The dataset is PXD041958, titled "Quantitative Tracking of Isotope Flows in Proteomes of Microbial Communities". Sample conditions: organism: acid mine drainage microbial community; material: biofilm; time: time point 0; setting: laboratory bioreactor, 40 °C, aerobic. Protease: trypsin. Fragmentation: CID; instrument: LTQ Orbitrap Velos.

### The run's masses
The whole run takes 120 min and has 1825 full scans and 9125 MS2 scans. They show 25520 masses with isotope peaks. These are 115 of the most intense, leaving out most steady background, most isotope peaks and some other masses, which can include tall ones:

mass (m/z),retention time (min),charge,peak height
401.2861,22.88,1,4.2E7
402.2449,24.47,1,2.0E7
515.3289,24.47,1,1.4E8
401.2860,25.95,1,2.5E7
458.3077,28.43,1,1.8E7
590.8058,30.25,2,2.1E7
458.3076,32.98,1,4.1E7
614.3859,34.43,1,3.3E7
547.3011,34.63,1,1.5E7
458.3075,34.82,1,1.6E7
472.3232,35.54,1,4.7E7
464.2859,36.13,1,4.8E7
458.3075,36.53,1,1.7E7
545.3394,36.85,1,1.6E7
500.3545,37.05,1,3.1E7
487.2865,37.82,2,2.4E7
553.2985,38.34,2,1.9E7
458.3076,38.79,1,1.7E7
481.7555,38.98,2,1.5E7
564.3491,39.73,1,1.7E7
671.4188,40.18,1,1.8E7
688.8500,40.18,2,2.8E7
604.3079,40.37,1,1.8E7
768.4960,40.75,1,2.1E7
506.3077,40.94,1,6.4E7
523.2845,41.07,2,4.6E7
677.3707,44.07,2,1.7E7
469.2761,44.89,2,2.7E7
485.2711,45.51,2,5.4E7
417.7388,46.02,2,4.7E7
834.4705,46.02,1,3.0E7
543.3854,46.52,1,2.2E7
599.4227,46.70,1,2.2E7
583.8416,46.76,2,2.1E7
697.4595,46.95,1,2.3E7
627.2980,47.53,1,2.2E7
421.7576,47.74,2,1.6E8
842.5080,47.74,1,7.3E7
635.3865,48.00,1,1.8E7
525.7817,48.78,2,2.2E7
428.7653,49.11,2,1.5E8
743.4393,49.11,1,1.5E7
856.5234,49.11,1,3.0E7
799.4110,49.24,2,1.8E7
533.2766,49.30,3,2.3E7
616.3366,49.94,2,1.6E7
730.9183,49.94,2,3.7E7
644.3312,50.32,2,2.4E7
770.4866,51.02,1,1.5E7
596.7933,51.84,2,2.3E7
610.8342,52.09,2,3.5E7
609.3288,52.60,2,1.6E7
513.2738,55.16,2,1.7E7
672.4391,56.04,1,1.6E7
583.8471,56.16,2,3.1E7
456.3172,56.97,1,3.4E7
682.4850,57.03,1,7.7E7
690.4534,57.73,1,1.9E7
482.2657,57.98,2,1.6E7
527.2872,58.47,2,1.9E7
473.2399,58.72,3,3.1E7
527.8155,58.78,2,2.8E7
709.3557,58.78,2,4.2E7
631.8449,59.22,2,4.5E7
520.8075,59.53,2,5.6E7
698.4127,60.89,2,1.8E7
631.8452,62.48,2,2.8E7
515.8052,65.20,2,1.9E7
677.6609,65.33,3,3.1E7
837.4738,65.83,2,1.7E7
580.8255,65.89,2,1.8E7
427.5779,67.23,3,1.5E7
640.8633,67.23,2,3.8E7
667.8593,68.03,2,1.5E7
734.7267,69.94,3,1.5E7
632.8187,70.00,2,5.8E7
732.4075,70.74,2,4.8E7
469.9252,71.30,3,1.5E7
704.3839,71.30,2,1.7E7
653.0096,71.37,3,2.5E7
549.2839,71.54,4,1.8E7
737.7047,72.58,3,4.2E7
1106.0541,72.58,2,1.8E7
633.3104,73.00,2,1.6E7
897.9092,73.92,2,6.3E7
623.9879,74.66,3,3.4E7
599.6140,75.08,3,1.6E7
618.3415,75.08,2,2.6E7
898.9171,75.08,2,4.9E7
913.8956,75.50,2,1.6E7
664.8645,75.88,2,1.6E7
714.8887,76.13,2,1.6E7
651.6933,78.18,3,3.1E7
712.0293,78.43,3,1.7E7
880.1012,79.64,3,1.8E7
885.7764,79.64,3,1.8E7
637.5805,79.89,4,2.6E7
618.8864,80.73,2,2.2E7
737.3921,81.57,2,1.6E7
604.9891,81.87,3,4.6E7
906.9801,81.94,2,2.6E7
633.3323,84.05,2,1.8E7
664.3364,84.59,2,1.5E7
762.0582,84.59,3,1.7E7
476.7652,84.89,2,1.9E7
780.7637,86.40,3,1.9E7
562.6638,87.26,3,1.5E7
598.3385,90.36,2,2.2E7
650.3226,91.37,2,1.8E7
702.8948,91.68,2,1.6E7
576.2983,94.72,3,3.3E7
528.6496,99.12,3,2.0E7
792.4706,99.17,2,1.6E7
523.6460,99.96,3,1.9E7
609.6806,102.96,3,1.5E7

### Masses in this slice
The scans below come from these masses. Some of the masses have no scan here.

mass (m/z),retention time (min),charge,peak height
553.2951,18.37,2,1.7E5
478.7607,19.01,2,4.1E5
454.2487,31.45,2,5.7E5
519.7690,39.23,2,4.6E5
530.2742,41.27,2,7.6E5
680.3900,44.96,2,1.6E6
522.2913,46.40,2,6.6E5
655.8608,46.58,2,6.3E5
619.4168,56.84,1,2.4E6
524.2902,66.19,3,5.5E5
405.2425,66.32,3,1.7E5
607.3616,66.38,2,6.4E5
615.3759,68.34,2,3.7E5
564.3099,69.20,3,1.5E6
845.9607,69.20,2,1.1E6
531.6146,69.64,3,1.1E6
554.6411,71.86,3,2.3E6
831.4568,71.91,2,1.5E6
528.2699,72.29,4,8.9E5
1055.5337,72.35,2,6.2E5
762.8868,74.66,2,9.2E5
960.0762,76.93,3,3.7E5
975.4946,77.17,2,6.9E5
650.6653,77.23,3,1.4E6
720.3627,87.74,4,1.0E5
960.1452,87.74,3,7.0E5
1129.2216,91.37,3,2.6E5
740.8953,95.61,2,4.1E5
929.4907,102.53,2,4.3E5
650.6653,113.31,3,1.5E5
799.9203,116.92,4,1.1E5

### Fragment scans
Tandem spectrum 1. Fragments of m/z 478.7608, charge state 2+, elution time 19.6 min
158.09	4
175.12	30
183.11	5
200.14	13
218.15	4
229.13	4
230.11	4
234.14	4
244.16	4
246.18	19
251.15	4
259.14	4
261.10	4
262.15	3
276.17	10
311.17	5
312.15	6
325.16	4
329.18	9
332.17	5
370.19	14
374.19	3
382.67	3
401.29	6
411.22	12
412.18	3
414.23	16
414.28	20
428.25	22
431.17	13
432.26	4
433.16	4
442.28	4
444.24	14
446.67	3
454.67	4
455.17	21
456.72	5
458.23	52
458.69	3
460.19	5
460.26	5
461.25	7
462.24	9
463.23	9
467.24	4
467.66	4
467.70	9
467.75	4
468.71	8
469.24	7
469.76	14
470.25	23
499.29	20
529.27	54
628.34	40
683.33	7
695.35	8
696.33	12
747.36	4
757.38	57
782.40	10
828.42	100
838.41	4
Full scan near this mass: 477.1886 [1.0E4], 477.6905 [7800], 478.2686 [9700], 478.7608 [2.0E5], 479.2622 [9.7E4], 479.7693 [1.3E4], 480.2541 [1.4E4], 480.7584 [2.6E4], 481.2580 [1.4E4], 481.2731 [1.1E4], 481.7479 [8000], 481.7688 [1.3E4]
Interpreted peaks:
  158.09 y_1-NH3
  175.12 y_1
  183.11 b_2-NH3
  200.14 b_2
  311.17 b_3-H2O
  312.15 b_3-NH3
  329.18 b_3
  411.22 b_4-NH3
  428.25 b_4
  458.23 y_4
  470.25 p-NH3^2
  499.29 b_5
  529.27 y_5
  628.34 y_6
  757.38 y_7
  782.40 b_8
  828.42 y_8
Assignment: KAEVAPGER - secure, 99%

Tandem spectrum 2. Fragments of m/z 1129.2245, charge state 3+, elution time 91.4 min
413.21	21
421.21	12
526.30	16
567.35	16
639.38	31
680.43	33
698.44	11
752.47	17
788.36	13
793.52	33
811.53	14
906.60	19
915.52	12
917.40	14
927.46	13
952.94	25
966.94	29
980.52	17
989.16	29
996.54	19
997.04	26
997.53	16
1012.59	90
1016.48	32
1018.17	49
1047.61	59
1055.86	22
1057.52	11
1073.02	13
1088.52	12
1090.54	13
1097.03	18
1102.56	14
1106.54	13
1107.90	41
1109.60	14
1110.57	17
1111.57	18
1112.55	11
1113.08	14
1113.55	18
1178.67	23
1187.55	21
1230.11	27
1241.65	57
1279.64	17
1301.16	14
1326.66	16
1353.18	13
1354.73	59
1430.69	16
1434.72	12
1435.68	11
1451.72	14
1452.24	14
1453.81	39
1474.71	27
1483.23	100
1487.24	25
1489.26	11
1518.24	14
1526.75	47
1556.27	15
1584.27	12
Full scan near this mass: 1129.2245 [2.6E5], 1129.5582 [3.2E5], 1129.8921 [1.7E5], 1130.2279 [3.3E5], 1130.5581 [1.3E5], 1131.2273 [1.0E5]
Interpreted peaks:
  413.21 y_3
  421.21 b_4
  526.30 y_4
  639.38 y_5
  752.47 y_6
  915.52 y_7
  917.40 b_15^2
  927.46 b_8
  966.94 b_16^2
  1012.59 y_8
  1016.48 b_17^2
  1018.17 y_25^3
  1055.86 y_26^3
  1073.02 b_18^2
  1107.90 p-CH4SO^3
  1109.60 y_9-NH3
  1113.08 y_18-H2O^2
  1113.55 y_18-NH3^2
  1187.55 b_20^2
  1230.11 y_20^2
  1241.65 y_10
  1279.64 y_21^2
  1353.18 y_22^2
  1354.73 y_11
  1430.69 b_24^2
  1434.72 y_23^2
  1453.81 y_12
  1474.71 y_24-NH3^2
  1483.23 y_24^2
  1487.24 b_25^2
  1518.24 y_25-NH3^2
  1526.75 y_25^2
Assignment: GYISPYFVTDQ(+0.98)ERM(+15.99)EVVLDNPYILIHEK - probable, 90%

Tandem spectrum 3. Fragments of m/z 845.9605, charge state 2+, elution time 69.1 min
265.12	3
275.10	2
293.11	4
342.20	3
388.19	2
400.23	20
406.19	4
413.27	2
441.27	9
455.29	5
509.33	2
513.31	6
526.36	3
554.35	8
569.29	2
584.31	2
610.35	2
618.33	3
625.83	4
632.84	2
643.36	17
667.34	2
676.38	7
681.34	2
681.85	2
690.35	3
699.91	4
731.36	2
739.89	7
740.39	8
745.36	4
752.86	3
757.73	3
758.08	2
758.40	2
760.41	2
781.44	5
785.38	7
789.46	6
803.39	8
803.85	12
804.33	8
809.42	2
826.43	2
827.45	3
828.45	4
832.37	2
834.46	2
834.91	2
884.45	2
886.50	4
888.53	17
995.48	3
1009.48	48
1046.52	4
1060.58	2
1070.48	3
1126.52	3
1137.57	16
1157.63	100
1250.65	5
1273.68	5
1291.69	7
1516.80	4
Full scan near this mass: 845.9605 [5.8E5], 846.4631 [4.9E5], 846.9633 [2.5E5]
Interpreted peaks:
  265.12 a_2
  275.10 b_2-H2O
  293.11 b_2
  388.19 b_3-H2O
  400.23 y_3
  406.19 b_3
  513.31 y_4
  643.36 y_11^2
  676.38 y_5
  699.91 y_12^2
  781.44 y_13^2
  785.38 b_7-H2O
  789.46 y_6
  803.39 b_7
  884.45 b_8-H2O
  888.53 y_7
  1060.58 y_9
  1157.63 y_10
  1273.68 b_11-H2O
  1291.69 b_11
  1516.80 b_13
Assignment: EYLKPGDVIYIPQR - secure, 99%

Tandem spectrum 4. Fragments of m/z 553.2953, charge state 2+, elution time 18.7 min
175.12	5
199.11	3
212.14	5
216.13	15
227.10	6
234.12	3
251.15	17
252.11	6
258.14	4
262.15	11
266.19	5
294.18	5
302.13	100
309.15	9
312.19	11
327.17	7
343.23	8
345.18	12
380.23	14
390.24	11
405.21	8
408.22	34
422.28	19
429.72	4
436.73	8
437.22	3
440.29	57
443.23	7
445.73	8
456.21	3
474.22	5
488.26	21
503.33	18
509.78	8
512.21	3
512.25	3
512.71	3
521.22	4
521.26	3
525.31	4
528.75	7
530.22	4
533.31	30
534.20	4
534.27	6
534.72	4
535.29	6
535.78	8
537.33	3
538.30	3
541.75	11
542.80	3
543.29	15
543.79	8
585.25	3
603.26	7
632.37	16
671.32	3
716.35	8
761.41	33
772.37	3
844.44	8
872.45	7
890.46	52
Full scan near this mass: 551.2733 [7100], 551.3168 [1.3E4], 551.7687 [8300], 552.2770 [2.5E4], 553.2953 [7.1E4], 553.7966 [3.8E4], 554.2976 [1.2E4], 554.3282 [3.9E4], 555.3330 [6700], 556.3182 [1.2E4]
Interpreted peaks:
  175.12 y_1
  199.11 b_2-NH3
  216.13 b_2
  258.14 internal KE
  262.15 y_2
  302.13 b_5^2
  327.17 b_3-H2O
  345.18 b_3
  390.24 y_3
  436.73 y_7-H2O^2
  437.22 y_7-NH3^2
  445.73 y_7^2
  456.21 b_4-H2O
  474.22 b_4
  503.33 y_4
  509.78 y_8^2
  585.25 b_5-H2O
  603.26 b_5
  632.37 y_5
  716.35 b_6
  761.41 y_6
  844.44 b_7
  872.45 y_7-H2O
  890.46 y_7
Assignment: SKEEELKSR - secure, 99%

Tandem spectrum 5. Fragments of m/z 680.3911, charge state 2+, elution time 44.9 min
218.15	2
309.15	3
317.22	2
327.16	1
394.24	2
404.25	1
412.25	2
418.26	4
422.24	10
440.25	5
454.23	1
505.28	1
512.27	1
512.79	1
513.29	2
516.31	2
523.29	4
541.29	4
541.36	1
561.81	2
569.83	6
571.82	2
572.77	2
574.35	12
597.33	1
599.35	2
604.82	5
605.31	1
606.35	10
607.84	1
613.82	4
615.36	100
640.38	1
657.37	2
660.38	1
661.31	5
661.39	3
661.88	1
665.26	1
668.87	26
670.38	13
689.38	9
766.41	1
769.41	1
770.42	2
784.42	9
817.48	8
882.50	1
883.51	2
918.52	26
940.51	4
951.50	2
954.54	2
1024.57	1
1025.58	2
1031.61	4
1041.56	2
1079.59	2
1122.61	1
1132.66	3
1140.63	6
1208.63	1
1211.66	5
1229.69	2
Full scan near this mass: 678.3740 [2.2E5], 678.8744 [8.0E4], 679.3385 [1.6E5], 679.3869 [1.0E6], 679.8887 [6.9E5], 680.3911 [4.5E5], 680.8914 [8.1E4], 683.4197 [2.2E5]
Interpreted peaks: no assignments
Assignment: none found

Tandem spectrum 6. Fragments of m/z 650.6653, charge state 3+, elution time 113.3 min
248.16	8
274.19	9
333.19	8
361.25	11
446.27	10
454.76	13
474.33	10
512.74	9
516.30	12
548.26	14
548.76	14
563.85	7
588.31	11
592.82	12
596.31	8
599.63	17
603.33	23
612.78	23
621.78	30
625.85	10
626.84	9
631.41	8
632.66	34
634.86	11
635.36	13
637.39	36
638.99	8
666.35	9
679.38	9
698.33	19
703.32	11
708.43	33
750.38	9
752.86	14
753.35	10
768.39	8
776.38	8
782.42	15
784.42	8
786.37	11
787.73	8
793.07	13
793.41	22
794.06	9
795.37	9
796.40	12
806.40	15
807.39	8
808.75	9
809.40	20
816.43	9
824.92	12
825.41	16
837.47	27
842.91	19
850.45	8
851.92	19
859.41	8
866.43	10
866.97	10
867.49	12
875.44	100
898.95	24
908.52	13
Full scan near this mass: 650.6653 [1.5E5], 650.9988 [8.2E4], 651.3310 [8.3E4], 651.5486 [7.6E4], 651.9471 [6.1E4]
Interpreted peaks:
  248.16 y_2
  361.25 y_3
  454.76 y_8^2
  474.33 y_4
  512.74 b_9-H2O^2
  548.26 b_10-H2O^2
  548.76 b_10-H2O^2+i
  592.82 y_10^2
  612.78 b_11-H2O^2
  621.78 b_11^2
  637.39 y_5
  708.43 y_6
  776.38 y_13^2
  786.37 b_14-H2O^2
  795.37 b_14^2
  824.92 y_14^2
  825.41 y_14^2+i
  837.47 y_7
  842.91 b_15-H2O^2
  851.92 b_15^2
  866.43 y_15-H2O^2
  875.44 y_15^2
  908.52 y_8
Assignment: SITPHTEFEAEAYILTK - secure, 99%

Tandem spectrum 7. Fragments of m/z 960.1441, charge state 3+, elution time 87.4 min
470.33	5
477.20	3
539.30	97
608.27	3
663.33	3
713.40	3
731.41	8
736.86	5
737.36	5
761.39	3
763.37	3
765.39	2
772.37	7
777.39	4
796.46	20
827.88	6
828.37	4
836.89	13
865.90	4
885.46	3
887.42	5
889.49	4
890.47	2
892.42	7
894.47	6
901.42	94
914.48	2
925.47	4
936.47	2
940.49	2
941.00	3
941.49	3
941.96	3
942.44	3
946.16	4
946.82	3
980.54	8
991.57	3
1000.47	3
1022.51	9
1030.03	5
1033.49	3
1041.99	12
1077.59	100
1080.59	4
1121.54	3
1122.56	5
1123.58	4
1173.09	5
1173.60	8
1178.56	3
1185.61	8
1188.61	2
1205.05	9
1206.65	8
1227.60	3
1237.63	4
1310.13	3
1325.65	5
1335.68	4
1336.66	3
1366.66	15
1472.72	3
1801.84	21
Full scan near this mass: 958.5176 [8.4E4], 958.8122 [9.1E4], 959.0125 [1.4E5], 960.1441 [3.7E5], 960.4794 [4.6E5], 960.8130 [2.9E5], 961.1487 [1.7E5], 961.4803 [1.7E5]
Interpreted peaks:
  470.33 y_4
  477.20 internal FAEE
  539.30 y_10^2
  608.27 internal PPSPDN
  663.33 b_14^2
  736.86 b_15^2
  737.36 b_15^2+i
  763.37 b_16-H2O^2
  765.39 b_8
  772.37 b_16^2
  777.39 y_14^2
  796.46 y_7
  836.89 b_17^2
  892.42 b_18-H2O^2
  901.42 b_18^2
  936.47 y_27^3
  980.54 y_9
  1041.99 b_21^2
  1077.59 y_10
  1188.61 y_11-H2O
  1205.05 b_24^2
  1206.65 y_11
  1310.13 b_26^2
  1325.65 b_14
  1335.68 y_12
  1366.66 b_27^2
  1472.72 b_15
  1801.84 b_18
Assignment: ALESGHVAGAAFDVFAEEPPSPDNPLLK - probable, 90%

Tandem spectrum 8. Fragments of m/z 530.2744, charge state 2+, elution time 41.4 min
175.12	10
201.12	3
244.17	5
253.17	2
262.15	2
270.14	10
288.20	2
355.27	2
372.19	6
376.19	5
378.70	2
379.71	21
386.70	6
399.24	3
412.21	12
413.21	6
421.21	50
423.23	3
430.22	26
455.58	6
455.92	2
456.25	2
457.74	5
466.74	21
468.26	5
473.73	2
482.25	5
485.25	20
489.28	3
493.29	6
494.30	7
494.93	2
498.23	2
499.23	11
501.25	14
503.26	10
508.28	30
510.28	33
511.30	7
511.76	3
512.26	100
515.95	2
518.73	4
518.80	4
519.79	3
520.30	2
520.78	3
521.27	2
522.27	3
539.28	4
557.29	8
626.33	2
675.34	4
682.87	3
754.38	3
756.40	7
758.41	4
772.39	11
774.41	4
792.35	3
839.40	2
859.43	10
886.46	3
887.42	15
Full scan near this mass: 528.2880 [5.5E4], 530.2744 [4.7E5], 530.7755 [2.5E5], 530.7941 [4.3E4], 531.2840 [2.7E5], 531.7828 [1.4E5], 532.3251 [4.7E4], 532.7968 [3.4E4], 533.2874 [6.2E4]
Interpreted peaks:
  175.12 y_1
  262.15 y_2
  376.19 y_3
  456.25 b_5
  489.28 y_4
  521.27 p-H2O^2
Assignment: GGVELDLNSR - favoured, 65%

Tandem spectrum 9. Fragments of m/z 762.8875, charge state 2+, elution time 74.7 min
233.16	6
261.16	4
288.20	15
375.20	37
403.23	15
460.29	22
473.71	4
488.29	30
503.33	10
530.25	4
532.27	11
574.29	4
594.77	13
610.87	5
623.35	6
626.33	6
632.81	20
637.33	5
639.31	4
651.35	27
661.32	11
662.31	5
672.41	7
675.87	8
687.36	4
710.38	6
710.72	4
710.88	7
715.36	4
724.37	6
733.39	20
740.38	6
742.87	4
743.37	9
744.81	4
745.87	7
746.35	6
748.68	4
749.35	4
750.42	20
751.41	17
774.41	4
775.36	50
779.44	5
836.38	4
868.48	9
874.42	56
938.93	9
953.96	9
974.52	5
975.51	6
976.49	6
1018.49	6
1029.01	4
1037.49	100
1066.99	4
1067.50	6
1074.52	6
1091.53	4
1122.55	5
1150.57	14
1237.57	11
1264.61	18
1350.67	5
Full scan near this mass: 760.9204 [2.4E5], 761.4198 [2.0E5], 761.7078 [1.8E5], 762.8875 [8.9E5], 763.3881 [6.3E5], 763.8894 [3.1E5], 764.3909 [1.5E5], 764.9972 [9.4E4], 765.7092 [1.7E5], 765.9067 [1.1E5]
Interpreted peaks:
  233.16 a_2
  261.16 b_2
  288.20 y_2
  375.20 b_3
  403.23 y_3
  460.29 a_4
  488.29 b_4
  532.27 y_4
  632.81 y_10^2
  651.35 b_5
  661.32 y_5
  733.39 b_6-NH3
  750.42 b_6
  775.36 y_6
  874.42 y_7
  1037.49 y_8
  1122.55 b_9
  1150.57 y_9
  1237.57 b_10
  1264.61 y_10
  1350.67 b_11
Assignment: FINIYVNEEDIR - secure, 99%

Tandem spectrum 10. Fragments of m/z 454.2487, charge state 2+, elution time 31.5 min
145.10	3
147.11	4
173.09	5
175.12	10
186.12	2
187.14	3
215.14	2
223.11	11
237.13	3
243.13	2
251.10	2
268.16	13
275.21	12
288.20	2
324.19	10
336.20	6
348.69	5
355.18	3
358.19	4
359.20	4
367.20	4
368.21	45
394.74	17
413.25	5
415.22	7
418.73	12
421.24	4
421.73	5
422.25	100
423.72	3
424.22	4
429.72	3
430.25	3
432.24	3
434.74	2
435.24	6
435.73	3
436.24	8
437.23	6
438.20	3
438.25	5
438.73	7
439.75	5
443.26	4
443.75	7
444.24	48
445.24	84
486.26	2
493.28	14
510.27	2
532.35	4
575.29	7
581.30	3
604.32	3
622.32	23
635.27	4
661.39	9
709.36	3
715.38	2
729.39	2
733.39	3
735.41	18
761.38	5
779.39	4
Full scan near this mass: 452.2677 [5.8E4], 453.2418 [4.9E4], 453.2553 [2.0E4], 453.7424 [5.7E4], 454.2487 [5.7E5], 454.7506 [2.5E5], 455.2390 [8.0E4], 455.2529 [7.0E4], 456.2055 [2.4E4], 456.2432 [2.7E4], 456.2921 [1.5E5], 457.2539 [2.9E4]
Interpreted peaks:
  145.10 a_2
  147.11 y_1
  173.09 b_2
  187.14 internal TI-CO
  215.14 internal TI
  243.13 internal IE
  268.16 b_3-H2O
  275.21 y_2
  359.20 y_6-H2O^2
  368.21 y_6^2
  415.22 b_4
  418.73 y_7^2
  422.25 p-CH4SO^2
  445.24 p-H2O^2
  486.26 b_5
  493.28 y_4
  604.32 y_5-H2O
  622.32 y_5
  733.39 a_7
  735.41 y_6
  761.38 b_7
Assignment: ATIEAM(+15.99)KK - secure, 99%

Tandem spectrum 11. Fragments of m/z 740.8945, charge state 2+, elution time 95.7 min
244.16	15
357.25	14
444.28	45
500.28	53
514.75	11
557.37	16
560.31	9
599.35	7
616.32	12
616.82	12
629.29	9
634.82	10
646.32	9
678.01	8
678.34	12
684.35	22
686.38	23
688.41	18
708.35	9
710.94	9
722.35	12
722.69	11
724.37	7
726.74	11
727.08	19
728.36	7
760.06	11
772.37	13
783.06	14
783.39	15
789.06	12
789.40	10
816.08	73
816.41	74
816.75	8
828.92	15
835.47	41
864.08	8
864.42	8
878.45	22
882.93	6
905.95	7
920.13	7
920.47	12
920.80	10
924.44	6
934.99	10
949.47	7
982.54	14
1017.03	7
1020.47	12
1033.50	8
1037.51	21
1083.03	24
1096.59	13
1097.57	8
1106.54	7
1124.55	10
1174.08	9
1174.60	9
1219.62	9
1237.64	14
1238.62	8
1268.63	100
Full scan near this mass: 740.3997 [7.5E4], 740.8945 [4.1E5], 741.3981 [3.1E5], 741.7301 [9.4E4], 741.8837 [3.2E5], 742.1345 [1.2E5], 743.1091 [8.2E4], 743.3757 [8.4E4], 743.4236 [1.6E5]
Interpreted peaks:
  244.16 y_2
  357.25 y_3
  444.28 y_4
  557.37 y_5
  629.29 b_6-NH3
  634.82 y_11^2
  646.32 b_6
  684.35 y_12^2
  688.41 y_6
  835.47 y_7
  982.54 y_8
  1020.47 b_9-NH3
  1037.51 b_9
  1096.59 y_9
  1106.54 b_10-H2O
  1124.55 b_10
  1219.62 b_11-H2O
  1237.64 b_11
  1268.63 y_11
Assignment: IVGDNFFMISLPK - secure, 99%

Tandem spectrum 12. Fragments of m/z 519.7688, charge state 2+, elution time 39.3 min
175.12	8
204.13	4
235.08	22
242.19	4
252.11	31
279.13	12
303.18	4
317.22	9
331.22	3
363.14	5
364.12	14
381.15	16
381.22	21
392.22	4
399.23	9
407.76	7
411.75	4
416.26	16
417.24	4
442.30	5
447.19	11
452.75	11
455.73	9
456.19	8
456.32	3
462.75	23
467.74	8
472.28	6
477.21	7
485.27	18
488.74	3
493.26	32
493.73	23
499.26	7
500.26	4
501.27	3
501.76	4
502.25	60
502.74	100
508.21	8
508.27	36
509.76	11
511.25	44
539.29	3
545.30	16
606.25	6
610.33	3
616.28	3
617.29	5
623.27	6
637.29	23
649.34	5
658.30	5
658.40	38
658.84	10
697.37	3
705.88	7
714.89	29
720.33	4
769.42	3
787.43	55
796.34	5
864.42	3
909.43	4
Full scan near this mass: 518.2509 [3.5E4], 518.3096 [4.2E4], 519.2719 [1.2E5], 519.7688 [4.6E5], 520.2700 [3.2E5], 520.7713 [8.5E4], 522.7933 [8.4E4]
Interpreted peaks:
  175.12 y_1
  235.08 b_2-NH3
  252.11 b_2
  303.18 y_2
  363.14 b_3-H2O
  364.12 b_3-NH3
  381.15 b_3
  399.23 y_3-NH3
  416.26 y_3
  462.75 y_7^2
  477.21 b_4-NH3
  511.25 p-NH3^2
  545.30 y_4
  606.25 b_5-NH3
  623.27 b_5
  769.42 y_6-H2O
  787.43 y_6
  864.42 b_7
Assignment: NHELELQR - secure, 99%

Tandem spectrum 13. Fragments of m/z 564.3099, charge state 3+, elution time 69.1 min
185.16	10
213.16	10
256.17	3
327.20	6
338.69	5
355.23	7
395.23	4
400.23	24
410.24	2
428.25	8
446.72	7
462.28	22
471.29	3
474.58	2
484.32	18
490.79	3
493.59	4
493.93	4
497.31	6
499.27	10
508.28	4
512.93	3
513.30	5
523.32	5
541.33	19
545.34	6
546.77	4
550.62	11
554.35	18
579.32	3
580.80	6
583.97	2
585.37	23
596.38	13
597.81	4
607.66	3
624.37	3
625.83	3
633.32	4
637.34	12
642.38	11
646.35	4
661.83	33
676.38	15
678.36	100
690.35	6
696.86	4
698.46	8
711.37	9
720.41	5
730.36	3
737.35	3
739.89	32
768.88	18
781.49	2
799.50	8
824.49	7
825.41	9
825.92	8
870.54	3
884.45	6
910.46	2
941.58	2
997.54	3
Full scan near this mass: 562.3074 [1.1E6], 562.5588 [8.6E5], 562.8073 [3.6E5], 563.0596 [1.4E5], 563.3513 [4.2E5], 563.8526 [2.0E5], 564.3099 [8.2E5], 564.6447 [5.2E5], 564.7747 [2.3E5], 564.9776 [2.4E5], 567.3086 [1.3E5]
Interpreted peaks:
  338.69 y_5^2
  395.23 y_6^2
  400.23 y_3
  499.27 b_9-H2O^2
  508.28 b_9^2
  579.32 y_10^2
  580.80 b_10-H2O^2
  637.34 b_11-H2O^2
  646.35 b_11^2
  676.38 y_5
  884.45 b_8-H2O
  997.54 b_9-H2O
Assignment: EYLKPGDVIYIPQR - probable, 90%

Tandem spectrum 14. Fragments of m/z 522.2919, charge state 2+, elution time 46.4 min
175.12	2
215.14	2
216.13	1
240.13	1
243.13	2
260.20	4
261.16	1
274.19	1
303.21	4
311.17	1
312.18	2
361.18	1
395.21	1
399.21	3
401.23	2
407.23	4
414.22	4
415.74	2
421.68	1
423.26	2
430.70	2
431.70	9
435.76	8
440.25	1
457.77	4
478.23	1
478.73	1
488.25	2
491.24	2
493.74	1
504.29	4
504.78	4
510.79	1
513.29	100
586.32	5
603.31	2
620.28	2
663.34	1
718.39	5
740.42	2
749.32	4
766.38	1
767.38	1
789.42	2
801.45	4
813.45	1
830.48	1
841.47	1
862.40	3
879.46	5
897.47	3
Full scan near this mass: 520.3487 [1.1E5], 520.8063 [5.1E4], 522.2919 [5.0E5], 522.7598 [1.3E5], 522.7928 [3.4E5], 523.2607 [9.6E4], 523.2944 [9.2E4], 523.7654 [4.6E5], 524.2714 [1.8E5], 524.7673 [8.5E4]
Interpreted peaks:
  215.14 a_2
  216.13 internal SK
  243.13 b_2
  260.20 y_2
  311.17 b_5^2
  401.23 y_6^2
  423.26 y_3
  440.25 b_4-H2O
  457.77 y_7^2
  513.29 p-H2O^2
  586.32 y_4
  603.31 b_5-H2O
  766.38 b_6-H2O
  801.45 y_6
  879.46 b_7-H2O
  897.47 b_7
Assignment: ELSKYYIK - probable, 85%

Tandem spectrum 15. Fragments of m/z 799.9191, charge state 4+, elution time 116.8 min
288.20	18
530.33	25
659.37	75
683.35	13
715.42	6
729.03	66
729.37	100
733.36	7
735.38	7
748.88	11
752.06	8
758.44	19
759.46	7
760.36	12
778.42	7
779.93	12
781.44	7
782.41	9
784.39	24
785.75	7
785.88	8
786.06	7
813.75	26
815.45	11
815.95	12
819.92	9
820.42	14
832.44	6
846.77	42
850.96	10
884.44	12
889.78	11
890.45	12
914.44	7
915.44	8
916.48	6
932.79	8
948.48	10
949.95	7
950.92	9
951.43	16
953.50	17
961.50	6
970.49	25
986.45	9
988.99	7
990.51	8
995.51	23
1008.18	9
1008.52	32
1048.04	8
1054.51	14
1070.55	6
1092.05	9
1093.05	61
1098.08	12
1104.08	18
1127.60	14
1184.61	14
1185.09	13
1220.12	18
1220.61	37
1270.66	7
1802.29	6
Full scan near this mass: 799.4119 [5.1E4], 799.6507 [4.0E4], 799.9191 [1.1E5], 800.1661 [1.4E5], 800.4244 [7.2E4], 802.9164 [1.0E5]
Interpreted peaks:
  288.20 y_2
  530.33 y_4
  659.37 y_5
  683.35 b_12^2
  748.88 b_13^2
  758.44 y_6
  779.93 y_13^2
  784.39 b_14^2
  813.75 b_22^3
  815.45 y_14^2
  815.95 y_14^2+i
  819.92 b_15^2
  820.42 b_15^2+i
  846.77 b_23^3
  850.96 y_15^2
  884.44 b_16^2
  889.78 b_24^3
  916.48 y_16^2
  932.79 b_25^3
  948.48 b_17^2
  970.49 b_26^3
  995.51 y_26^3
  1008.18 b_27^3
  1070.55 b_19^2
  1184.61 b_21^2
  1220.12 b_22^2
  1220.61 b_22^2+i
Assignment: VILYVHPDVEAEMAAEKPFLDAVQ(+0.98)Q(+0.98)IIR - secure, 99%

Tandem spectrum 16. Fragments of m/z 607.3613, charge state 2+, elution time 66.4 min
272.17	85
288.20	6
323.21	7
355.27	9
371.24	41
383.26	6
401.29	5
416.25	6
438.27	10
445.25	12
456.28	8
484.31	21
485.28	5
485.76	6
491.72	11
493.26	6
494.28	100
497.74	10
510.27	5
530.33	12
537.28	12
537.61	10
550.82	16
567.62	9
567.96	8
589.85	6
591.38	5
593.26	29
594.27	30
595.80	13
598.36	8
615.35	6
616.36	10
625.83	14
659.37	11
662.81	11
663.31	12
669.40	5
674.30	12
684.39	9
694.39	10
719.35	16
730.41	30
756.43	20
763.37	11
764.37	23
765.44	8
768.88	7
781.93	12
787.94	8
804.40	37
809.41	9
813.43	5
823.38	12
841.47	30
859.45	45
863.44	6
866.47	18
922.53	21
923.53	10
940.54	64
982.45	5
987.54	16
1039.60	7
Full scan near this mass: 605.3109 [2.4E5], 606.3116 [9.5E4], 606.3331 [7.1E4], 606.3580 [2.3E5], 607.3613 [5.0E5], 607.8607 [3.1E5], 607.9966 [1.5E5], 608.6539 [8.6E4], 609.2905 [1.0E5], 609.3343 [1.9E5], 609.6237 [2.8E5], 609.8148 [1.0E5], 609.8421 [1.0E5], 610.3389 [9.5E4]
Interpreted peaks:
  288.20 y_2
  355.27 b_3
  401.29 y_3
  484.31 b_4
  485.28 y_8-H2O^2
  485.76 y_8-NH3^2
  494.28 y_8^2
  530.33 y_4
  550.82 y_9^2
  659.37 y_5
  684.39 b_6
  730.41 y_6
  813.43 b_7
  859.45 y_7
  987.54 y_8
  1039.60 b_9
Assignment: LLKEAEELIR - secure, 99%

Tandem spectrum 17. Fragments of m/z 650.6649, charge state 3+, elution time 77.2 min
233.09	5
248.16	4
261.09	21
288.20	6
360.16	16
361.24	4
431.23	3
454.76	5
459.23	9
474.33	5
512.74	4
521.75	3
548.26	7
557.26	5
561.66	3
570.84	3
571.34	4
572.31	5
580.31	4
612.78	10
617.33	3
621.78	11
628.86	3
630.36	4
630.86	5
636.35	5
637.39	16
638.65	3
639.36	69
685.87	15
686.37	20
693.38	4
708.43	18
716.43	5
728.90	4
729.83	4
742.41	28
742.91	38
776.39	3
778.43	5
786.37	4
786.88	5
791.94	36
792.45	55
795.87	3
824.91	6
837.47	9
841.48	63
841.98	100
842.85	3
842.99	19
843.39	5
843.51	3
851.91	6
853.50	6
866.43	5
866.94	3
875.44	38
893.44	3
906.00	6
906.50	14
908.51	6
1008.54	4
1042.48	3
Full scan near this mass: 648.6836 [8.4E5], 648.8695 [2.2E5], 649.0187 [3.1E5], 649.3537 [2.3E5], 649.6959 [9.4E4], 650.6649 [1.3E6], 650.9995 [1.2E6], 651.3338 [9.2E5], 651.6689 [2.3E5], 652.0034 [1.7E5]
Same precursor as scan 6, but 36 min earlier. Shared peaks include scan 6's y_5, y_6, y_7, y_8, y_8^2, y_13^2, y_14^2 and y_15^2.
Interpreted peaks:
  248.16 y_2
  361.24 y_3
  454.76 y_8^2
  474.33 y_4
  512.74 b_9-H2O^2
  521.75 b_9^2
  548.26 b_10-H2O^2
  557.26 b_10^2
  612.78 b_11-H2O^2
  621.78 b_11^2
  637.39 y_5
  708.43 y_6
  729.83 b_13-H2O^2
  776.39 y_13^2
  786.37 b_14-H2O^2
  786.88 b_14-H2O^2+i
  824.91 y_14^2
  837.47 y_7
  851.91 b_15^2
  866.43 y_15-H2O^2
  875.44 y_15^2
  893.44 b_16-H2O^2
  908.51 y_8
  1042.48 b_9
Assignment: SITPHTEFEAEAYILTK - secure, 99%

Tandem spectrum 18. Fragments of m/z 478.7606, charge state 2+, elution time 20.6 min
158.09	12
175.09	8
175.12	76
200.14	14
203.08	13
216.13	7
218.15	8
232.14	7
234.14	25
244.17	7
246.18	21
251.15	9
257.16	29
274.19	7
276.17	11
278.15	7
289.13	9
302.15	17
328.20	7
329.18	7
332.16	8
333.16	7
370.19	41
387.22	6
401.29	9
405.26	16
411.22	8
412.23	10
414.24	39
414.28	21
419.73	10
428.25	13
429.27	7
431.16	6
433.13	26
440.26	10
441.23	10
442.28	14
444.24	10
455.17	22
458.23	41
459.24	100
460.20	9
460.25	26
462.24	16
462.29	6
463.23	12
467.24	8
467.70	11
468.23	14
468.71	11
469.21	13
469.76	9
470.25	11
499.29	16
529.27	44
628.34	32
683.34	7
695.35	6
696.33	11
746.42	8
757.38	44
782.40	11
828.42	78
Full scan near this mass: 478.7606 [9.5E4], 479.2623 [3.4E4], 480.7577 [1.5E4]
The same precursor as scan 1. Recurring here: scan 1's b_5, b_8, y_1, y_4, y_5, y_6, y_7 and y_8.
Interpreted peaks:
  158.09 y_1-NH3
  175.12 y_1
  200.14 b_2
  329.18 b_3
  411.22 b_4-NH3
  428.25 b_4
  458.23 y_4
  470.25 p-NH3^2
  499.29 b_5
  529.27 y_5
  628.34 y_6
  757.38 y_7
  782.40 b_8
  828.42 y_8
Assignment: KAEVAPGER - secure, 99%

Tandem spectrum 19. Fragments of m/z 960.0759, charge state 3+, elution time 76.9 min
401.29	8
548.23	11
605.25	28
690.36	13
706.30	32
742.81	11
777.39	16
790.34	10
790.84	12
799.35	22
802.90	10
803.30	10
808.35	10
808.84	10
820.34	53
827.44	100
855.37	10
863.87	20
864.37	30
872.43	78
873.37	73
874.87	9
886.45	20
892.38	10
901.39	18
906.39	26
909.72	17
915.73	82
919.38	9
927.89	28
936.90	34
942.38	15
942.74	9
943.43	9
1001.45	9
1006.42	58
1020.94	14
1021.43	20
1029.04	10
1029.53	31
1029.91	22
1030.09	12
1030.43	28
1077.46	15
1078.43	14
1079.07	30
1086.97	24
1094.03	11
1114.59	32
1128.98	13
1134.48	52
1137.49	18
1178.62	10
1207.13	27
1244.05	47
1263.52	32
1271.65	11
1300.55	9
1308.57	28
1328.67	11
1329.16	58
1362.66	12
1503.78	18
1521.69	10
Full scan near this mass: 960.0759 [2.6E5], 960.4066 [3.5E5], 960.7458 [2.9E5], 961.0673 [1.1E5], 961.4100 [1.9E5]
Interpreted peaks: no assignments
Assignment: no peptide assigned

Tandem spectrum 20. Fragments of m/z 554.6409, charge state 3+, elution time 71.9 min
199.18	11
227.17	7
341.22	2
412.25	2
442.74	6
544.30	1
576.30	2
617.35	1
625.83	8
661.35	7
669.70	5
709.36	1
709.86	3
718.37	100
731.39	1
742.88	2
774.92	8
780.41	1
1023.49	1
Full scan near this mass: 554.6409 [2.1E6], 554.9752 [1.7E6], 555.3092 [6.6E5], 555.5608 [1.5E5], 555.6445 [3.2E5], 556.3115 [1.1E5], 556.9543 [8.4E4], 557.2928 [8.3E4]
Interpreted peaks:
  199.18 a_2
  227.17 b_2
  341.22 b_3
  412.25 b_4
  576.30 y_9^2
  617.35 y_5
  625.83 y_10^2
  661.35 y_11^2
  709.36 y_12-H2O^2
  709.86 y_12-NH3^2
  718.37 y_12^2
  731.39 y_6
  774.92 y_13^2
  1023.49 y_8
Assignment: IINAVKEYNDLLQ(+0.98)K - probable, 90%

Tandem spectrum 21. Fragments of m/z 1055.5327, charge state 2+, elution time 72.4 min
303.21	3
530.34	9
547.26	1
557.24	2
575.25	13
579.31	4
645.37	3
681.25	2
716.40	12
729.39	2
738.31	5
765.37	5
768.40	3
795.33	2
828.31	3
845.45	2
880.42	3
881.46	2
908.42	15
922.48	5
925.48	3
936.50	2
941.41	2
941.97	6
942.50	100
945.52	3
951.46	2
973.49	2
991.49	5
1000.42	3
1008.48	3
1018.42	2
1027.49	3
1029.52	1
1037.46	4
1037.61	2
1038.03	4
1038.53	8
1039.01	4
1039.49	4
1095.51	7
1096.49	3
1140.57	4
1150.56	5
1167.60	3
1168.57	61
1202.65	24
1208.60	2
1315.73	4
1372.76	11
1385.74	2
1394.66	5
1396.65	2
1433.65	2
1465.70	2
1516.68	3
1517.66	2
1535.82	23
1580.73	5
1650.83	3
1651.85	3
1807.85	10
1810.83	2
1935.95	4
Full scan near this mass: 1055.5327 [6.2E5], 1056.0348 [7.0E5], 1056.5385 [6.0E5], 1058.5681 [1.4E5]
Interpreted peaks:
  303.21 y_2
  530.34 y_4
  557.24 b_5-H2O
  575.25 b_5
  645.37 y_5
  716.40 y_6
  738.31 b_6
  768.40 y_13^2
  795.33 b_7
  845.45 y_7
  880.42 a_8
  908.42 b_8
  925.48 y_8-NH3
  942.50 y_8
  991.49 y_17^2
  1140.57 a_10
  1150.56 b_10-H2O
  1168.57 b_10
  1202.65 y_10
  1315.73 y_11
  1372.76 y_12
  1394.66 b_12
  1465.70 b_13
  1535.82 y_13
  1580.73 b_14
  1650.83 y_14
  1807.85 b_16
  1935.95 b_17
Assignment: KVCQ(+0.98)DYGLFIPEAN(+0.98)INKR - probable, 95%

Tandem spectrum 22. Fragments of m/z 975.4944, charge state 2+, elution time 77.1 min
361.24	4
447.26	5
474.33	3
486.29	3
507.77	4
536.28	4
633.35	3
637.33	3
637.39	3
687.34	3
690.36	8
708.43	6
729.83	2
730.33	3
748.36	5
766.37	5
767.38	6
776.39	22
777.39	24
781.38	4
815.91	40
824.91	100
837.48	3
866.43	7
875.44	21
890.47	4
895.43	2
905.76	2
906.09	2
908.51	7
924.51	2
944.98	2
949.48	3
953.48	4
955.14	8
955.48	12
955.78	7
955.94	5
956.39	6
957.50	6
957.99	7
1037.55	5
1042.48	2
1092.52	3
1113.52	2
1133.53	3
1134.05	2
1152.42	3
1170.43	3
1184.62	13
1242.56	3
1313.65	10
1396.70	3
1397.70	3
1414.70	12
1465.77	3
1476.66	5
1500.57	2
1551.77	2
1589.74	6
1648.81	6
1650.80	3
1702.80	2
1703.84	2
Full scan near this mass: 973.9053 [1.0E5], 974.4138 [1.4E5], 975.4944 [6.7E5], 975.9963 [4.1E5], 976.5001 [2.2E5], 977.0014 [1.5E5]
Same neutral mass as scan 6, at another charge, but 36 min earlier. Recurring here: that scan's y_4, y_5, y_6, y_7, y_8, y_13^2, y_14^2 and y_15^2.
Interpreted peaks:
  361.24 y_3
  474.33 y_4
  536.28 b_5
  637.33 b_6
  637.39 y_5
  708.43 y_6
  729.83 b_13-H2O^2
  730.33 b_13-H2O^2+i
  748.36 b_7-H2O
  766.37 b_7
  767.38 y_13-H2O^2
  776.39 y_13^2
  815.91 y_14-H2O^2
  824.91 y_14^2
  837.48 y_7
  866.43 y_15-H2O^2
  875.44 y_15^2
  895.43 b_8-H2O
  908.51 y_8
  1037.55 y_9
  1042.48 b_9
  1113.52 b_10
  1184.62 y_10
  1242.56 b_11
  1313.65 y_11
  1396.70 y_12-H2O
  1397.70 y_12-H2O+i
  1414.70 y_12
  1476.66 b_13
  1551.77 y_13
  1589.74 b_14
  1648.81 y_14
Assignment: SITPHTEFEAEAYILTK - secure, 99%

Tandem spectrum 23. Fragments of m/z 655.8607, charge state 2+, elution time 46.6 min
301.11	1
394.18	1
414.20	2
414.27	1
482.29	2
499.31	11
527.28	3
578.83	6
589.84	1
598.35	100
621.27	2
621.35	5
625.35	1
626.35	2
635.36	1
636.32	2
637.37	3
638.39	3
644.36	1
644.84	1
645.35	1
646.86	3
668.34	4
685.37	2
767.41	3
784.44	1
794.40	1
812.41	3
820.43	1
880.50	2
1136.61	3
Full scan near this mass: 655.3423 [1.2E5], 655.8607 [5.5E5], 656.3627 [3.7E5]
Interpreted peaks:
  301.11 b_3
  414.20 b_4
  482.29 y_4-NH3
  499.31 y_4
  527.28 b_5
  589.84 y_11-NH3^2
  598.35 y_11^2
  626.35 b_6
  646.86 p-H2O^2
  668.34 y_6-NH3
  685.37 y_6
  767.41 y_7-NH3
  784.44 y_7
  794.40 b_8-H2O
  812.41 b_8
  880.50 y_8-NH3
  1136.61 b_11
Assignment: DGQLLVGEPARR - secure, 99%

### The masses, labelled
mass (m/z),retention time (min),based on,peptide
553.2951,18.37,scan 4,SKEEELKSR
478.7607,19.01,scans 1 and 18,KAEVAPGER
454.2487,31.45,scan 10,ATIEAM(+15.99)KK
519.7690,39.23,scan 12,NHELELQR
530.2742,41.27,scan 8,GGVELDLNSR (uncertain)
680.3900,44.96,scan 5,unassigned
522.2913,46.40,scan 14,ELSKYYIK
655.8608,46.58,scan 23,DGQLLVGEPARR
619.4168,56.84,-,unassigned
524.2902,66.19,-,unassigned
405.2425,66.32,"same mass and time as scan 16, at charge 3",LLKEAEELIR
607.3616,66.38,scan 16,LLKEAEELIR
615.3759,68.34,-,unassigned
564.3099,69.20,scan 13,EYLKPGDVIYIPQR
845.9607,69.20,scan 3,EYLKPGDVIYIPQR
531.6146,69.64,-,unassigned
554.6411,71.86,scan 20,IINAVKEYNDLLQ(+0.98)K
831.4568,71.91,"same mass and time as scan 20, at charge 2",IINAVKEYNDLLQ(+0.98)K
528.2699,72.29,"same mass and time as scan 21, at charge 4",KVCQ(+0.98)DYGLFIPEAN(+0.98)INKR
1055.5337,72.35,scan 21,KVCQ(+0.98)DYGLFIPEAN(+0.98)INKR
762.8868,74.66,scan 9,FINIYVNEEDIR
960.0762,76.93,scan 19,unassigned
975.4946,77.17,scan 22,SITPHTEFEAEAYILTK
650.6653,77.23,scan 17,SITPHTEFEAEAYILTK
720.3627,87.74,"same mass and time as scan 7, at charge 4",ALESGHVAGAAFDVFAEEPPSPDNPLLK
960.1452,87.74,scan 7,ALESGHVAGAAFDVFAEEPPSPDNPLLK
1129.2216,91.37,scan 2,GYISPYFVTDQ(+0.98)ERM(+15.99)EVVLDNPYILIHEK
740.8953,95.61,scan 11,IVGDNFFMISLPK
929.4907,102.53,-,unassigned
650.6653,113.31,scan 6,SITPHTEFEAEAYILTK
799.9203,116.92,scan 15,VILYVHPDVEAEMAAEKPFLDAVQ(+0.98)Q(+0.98)IIR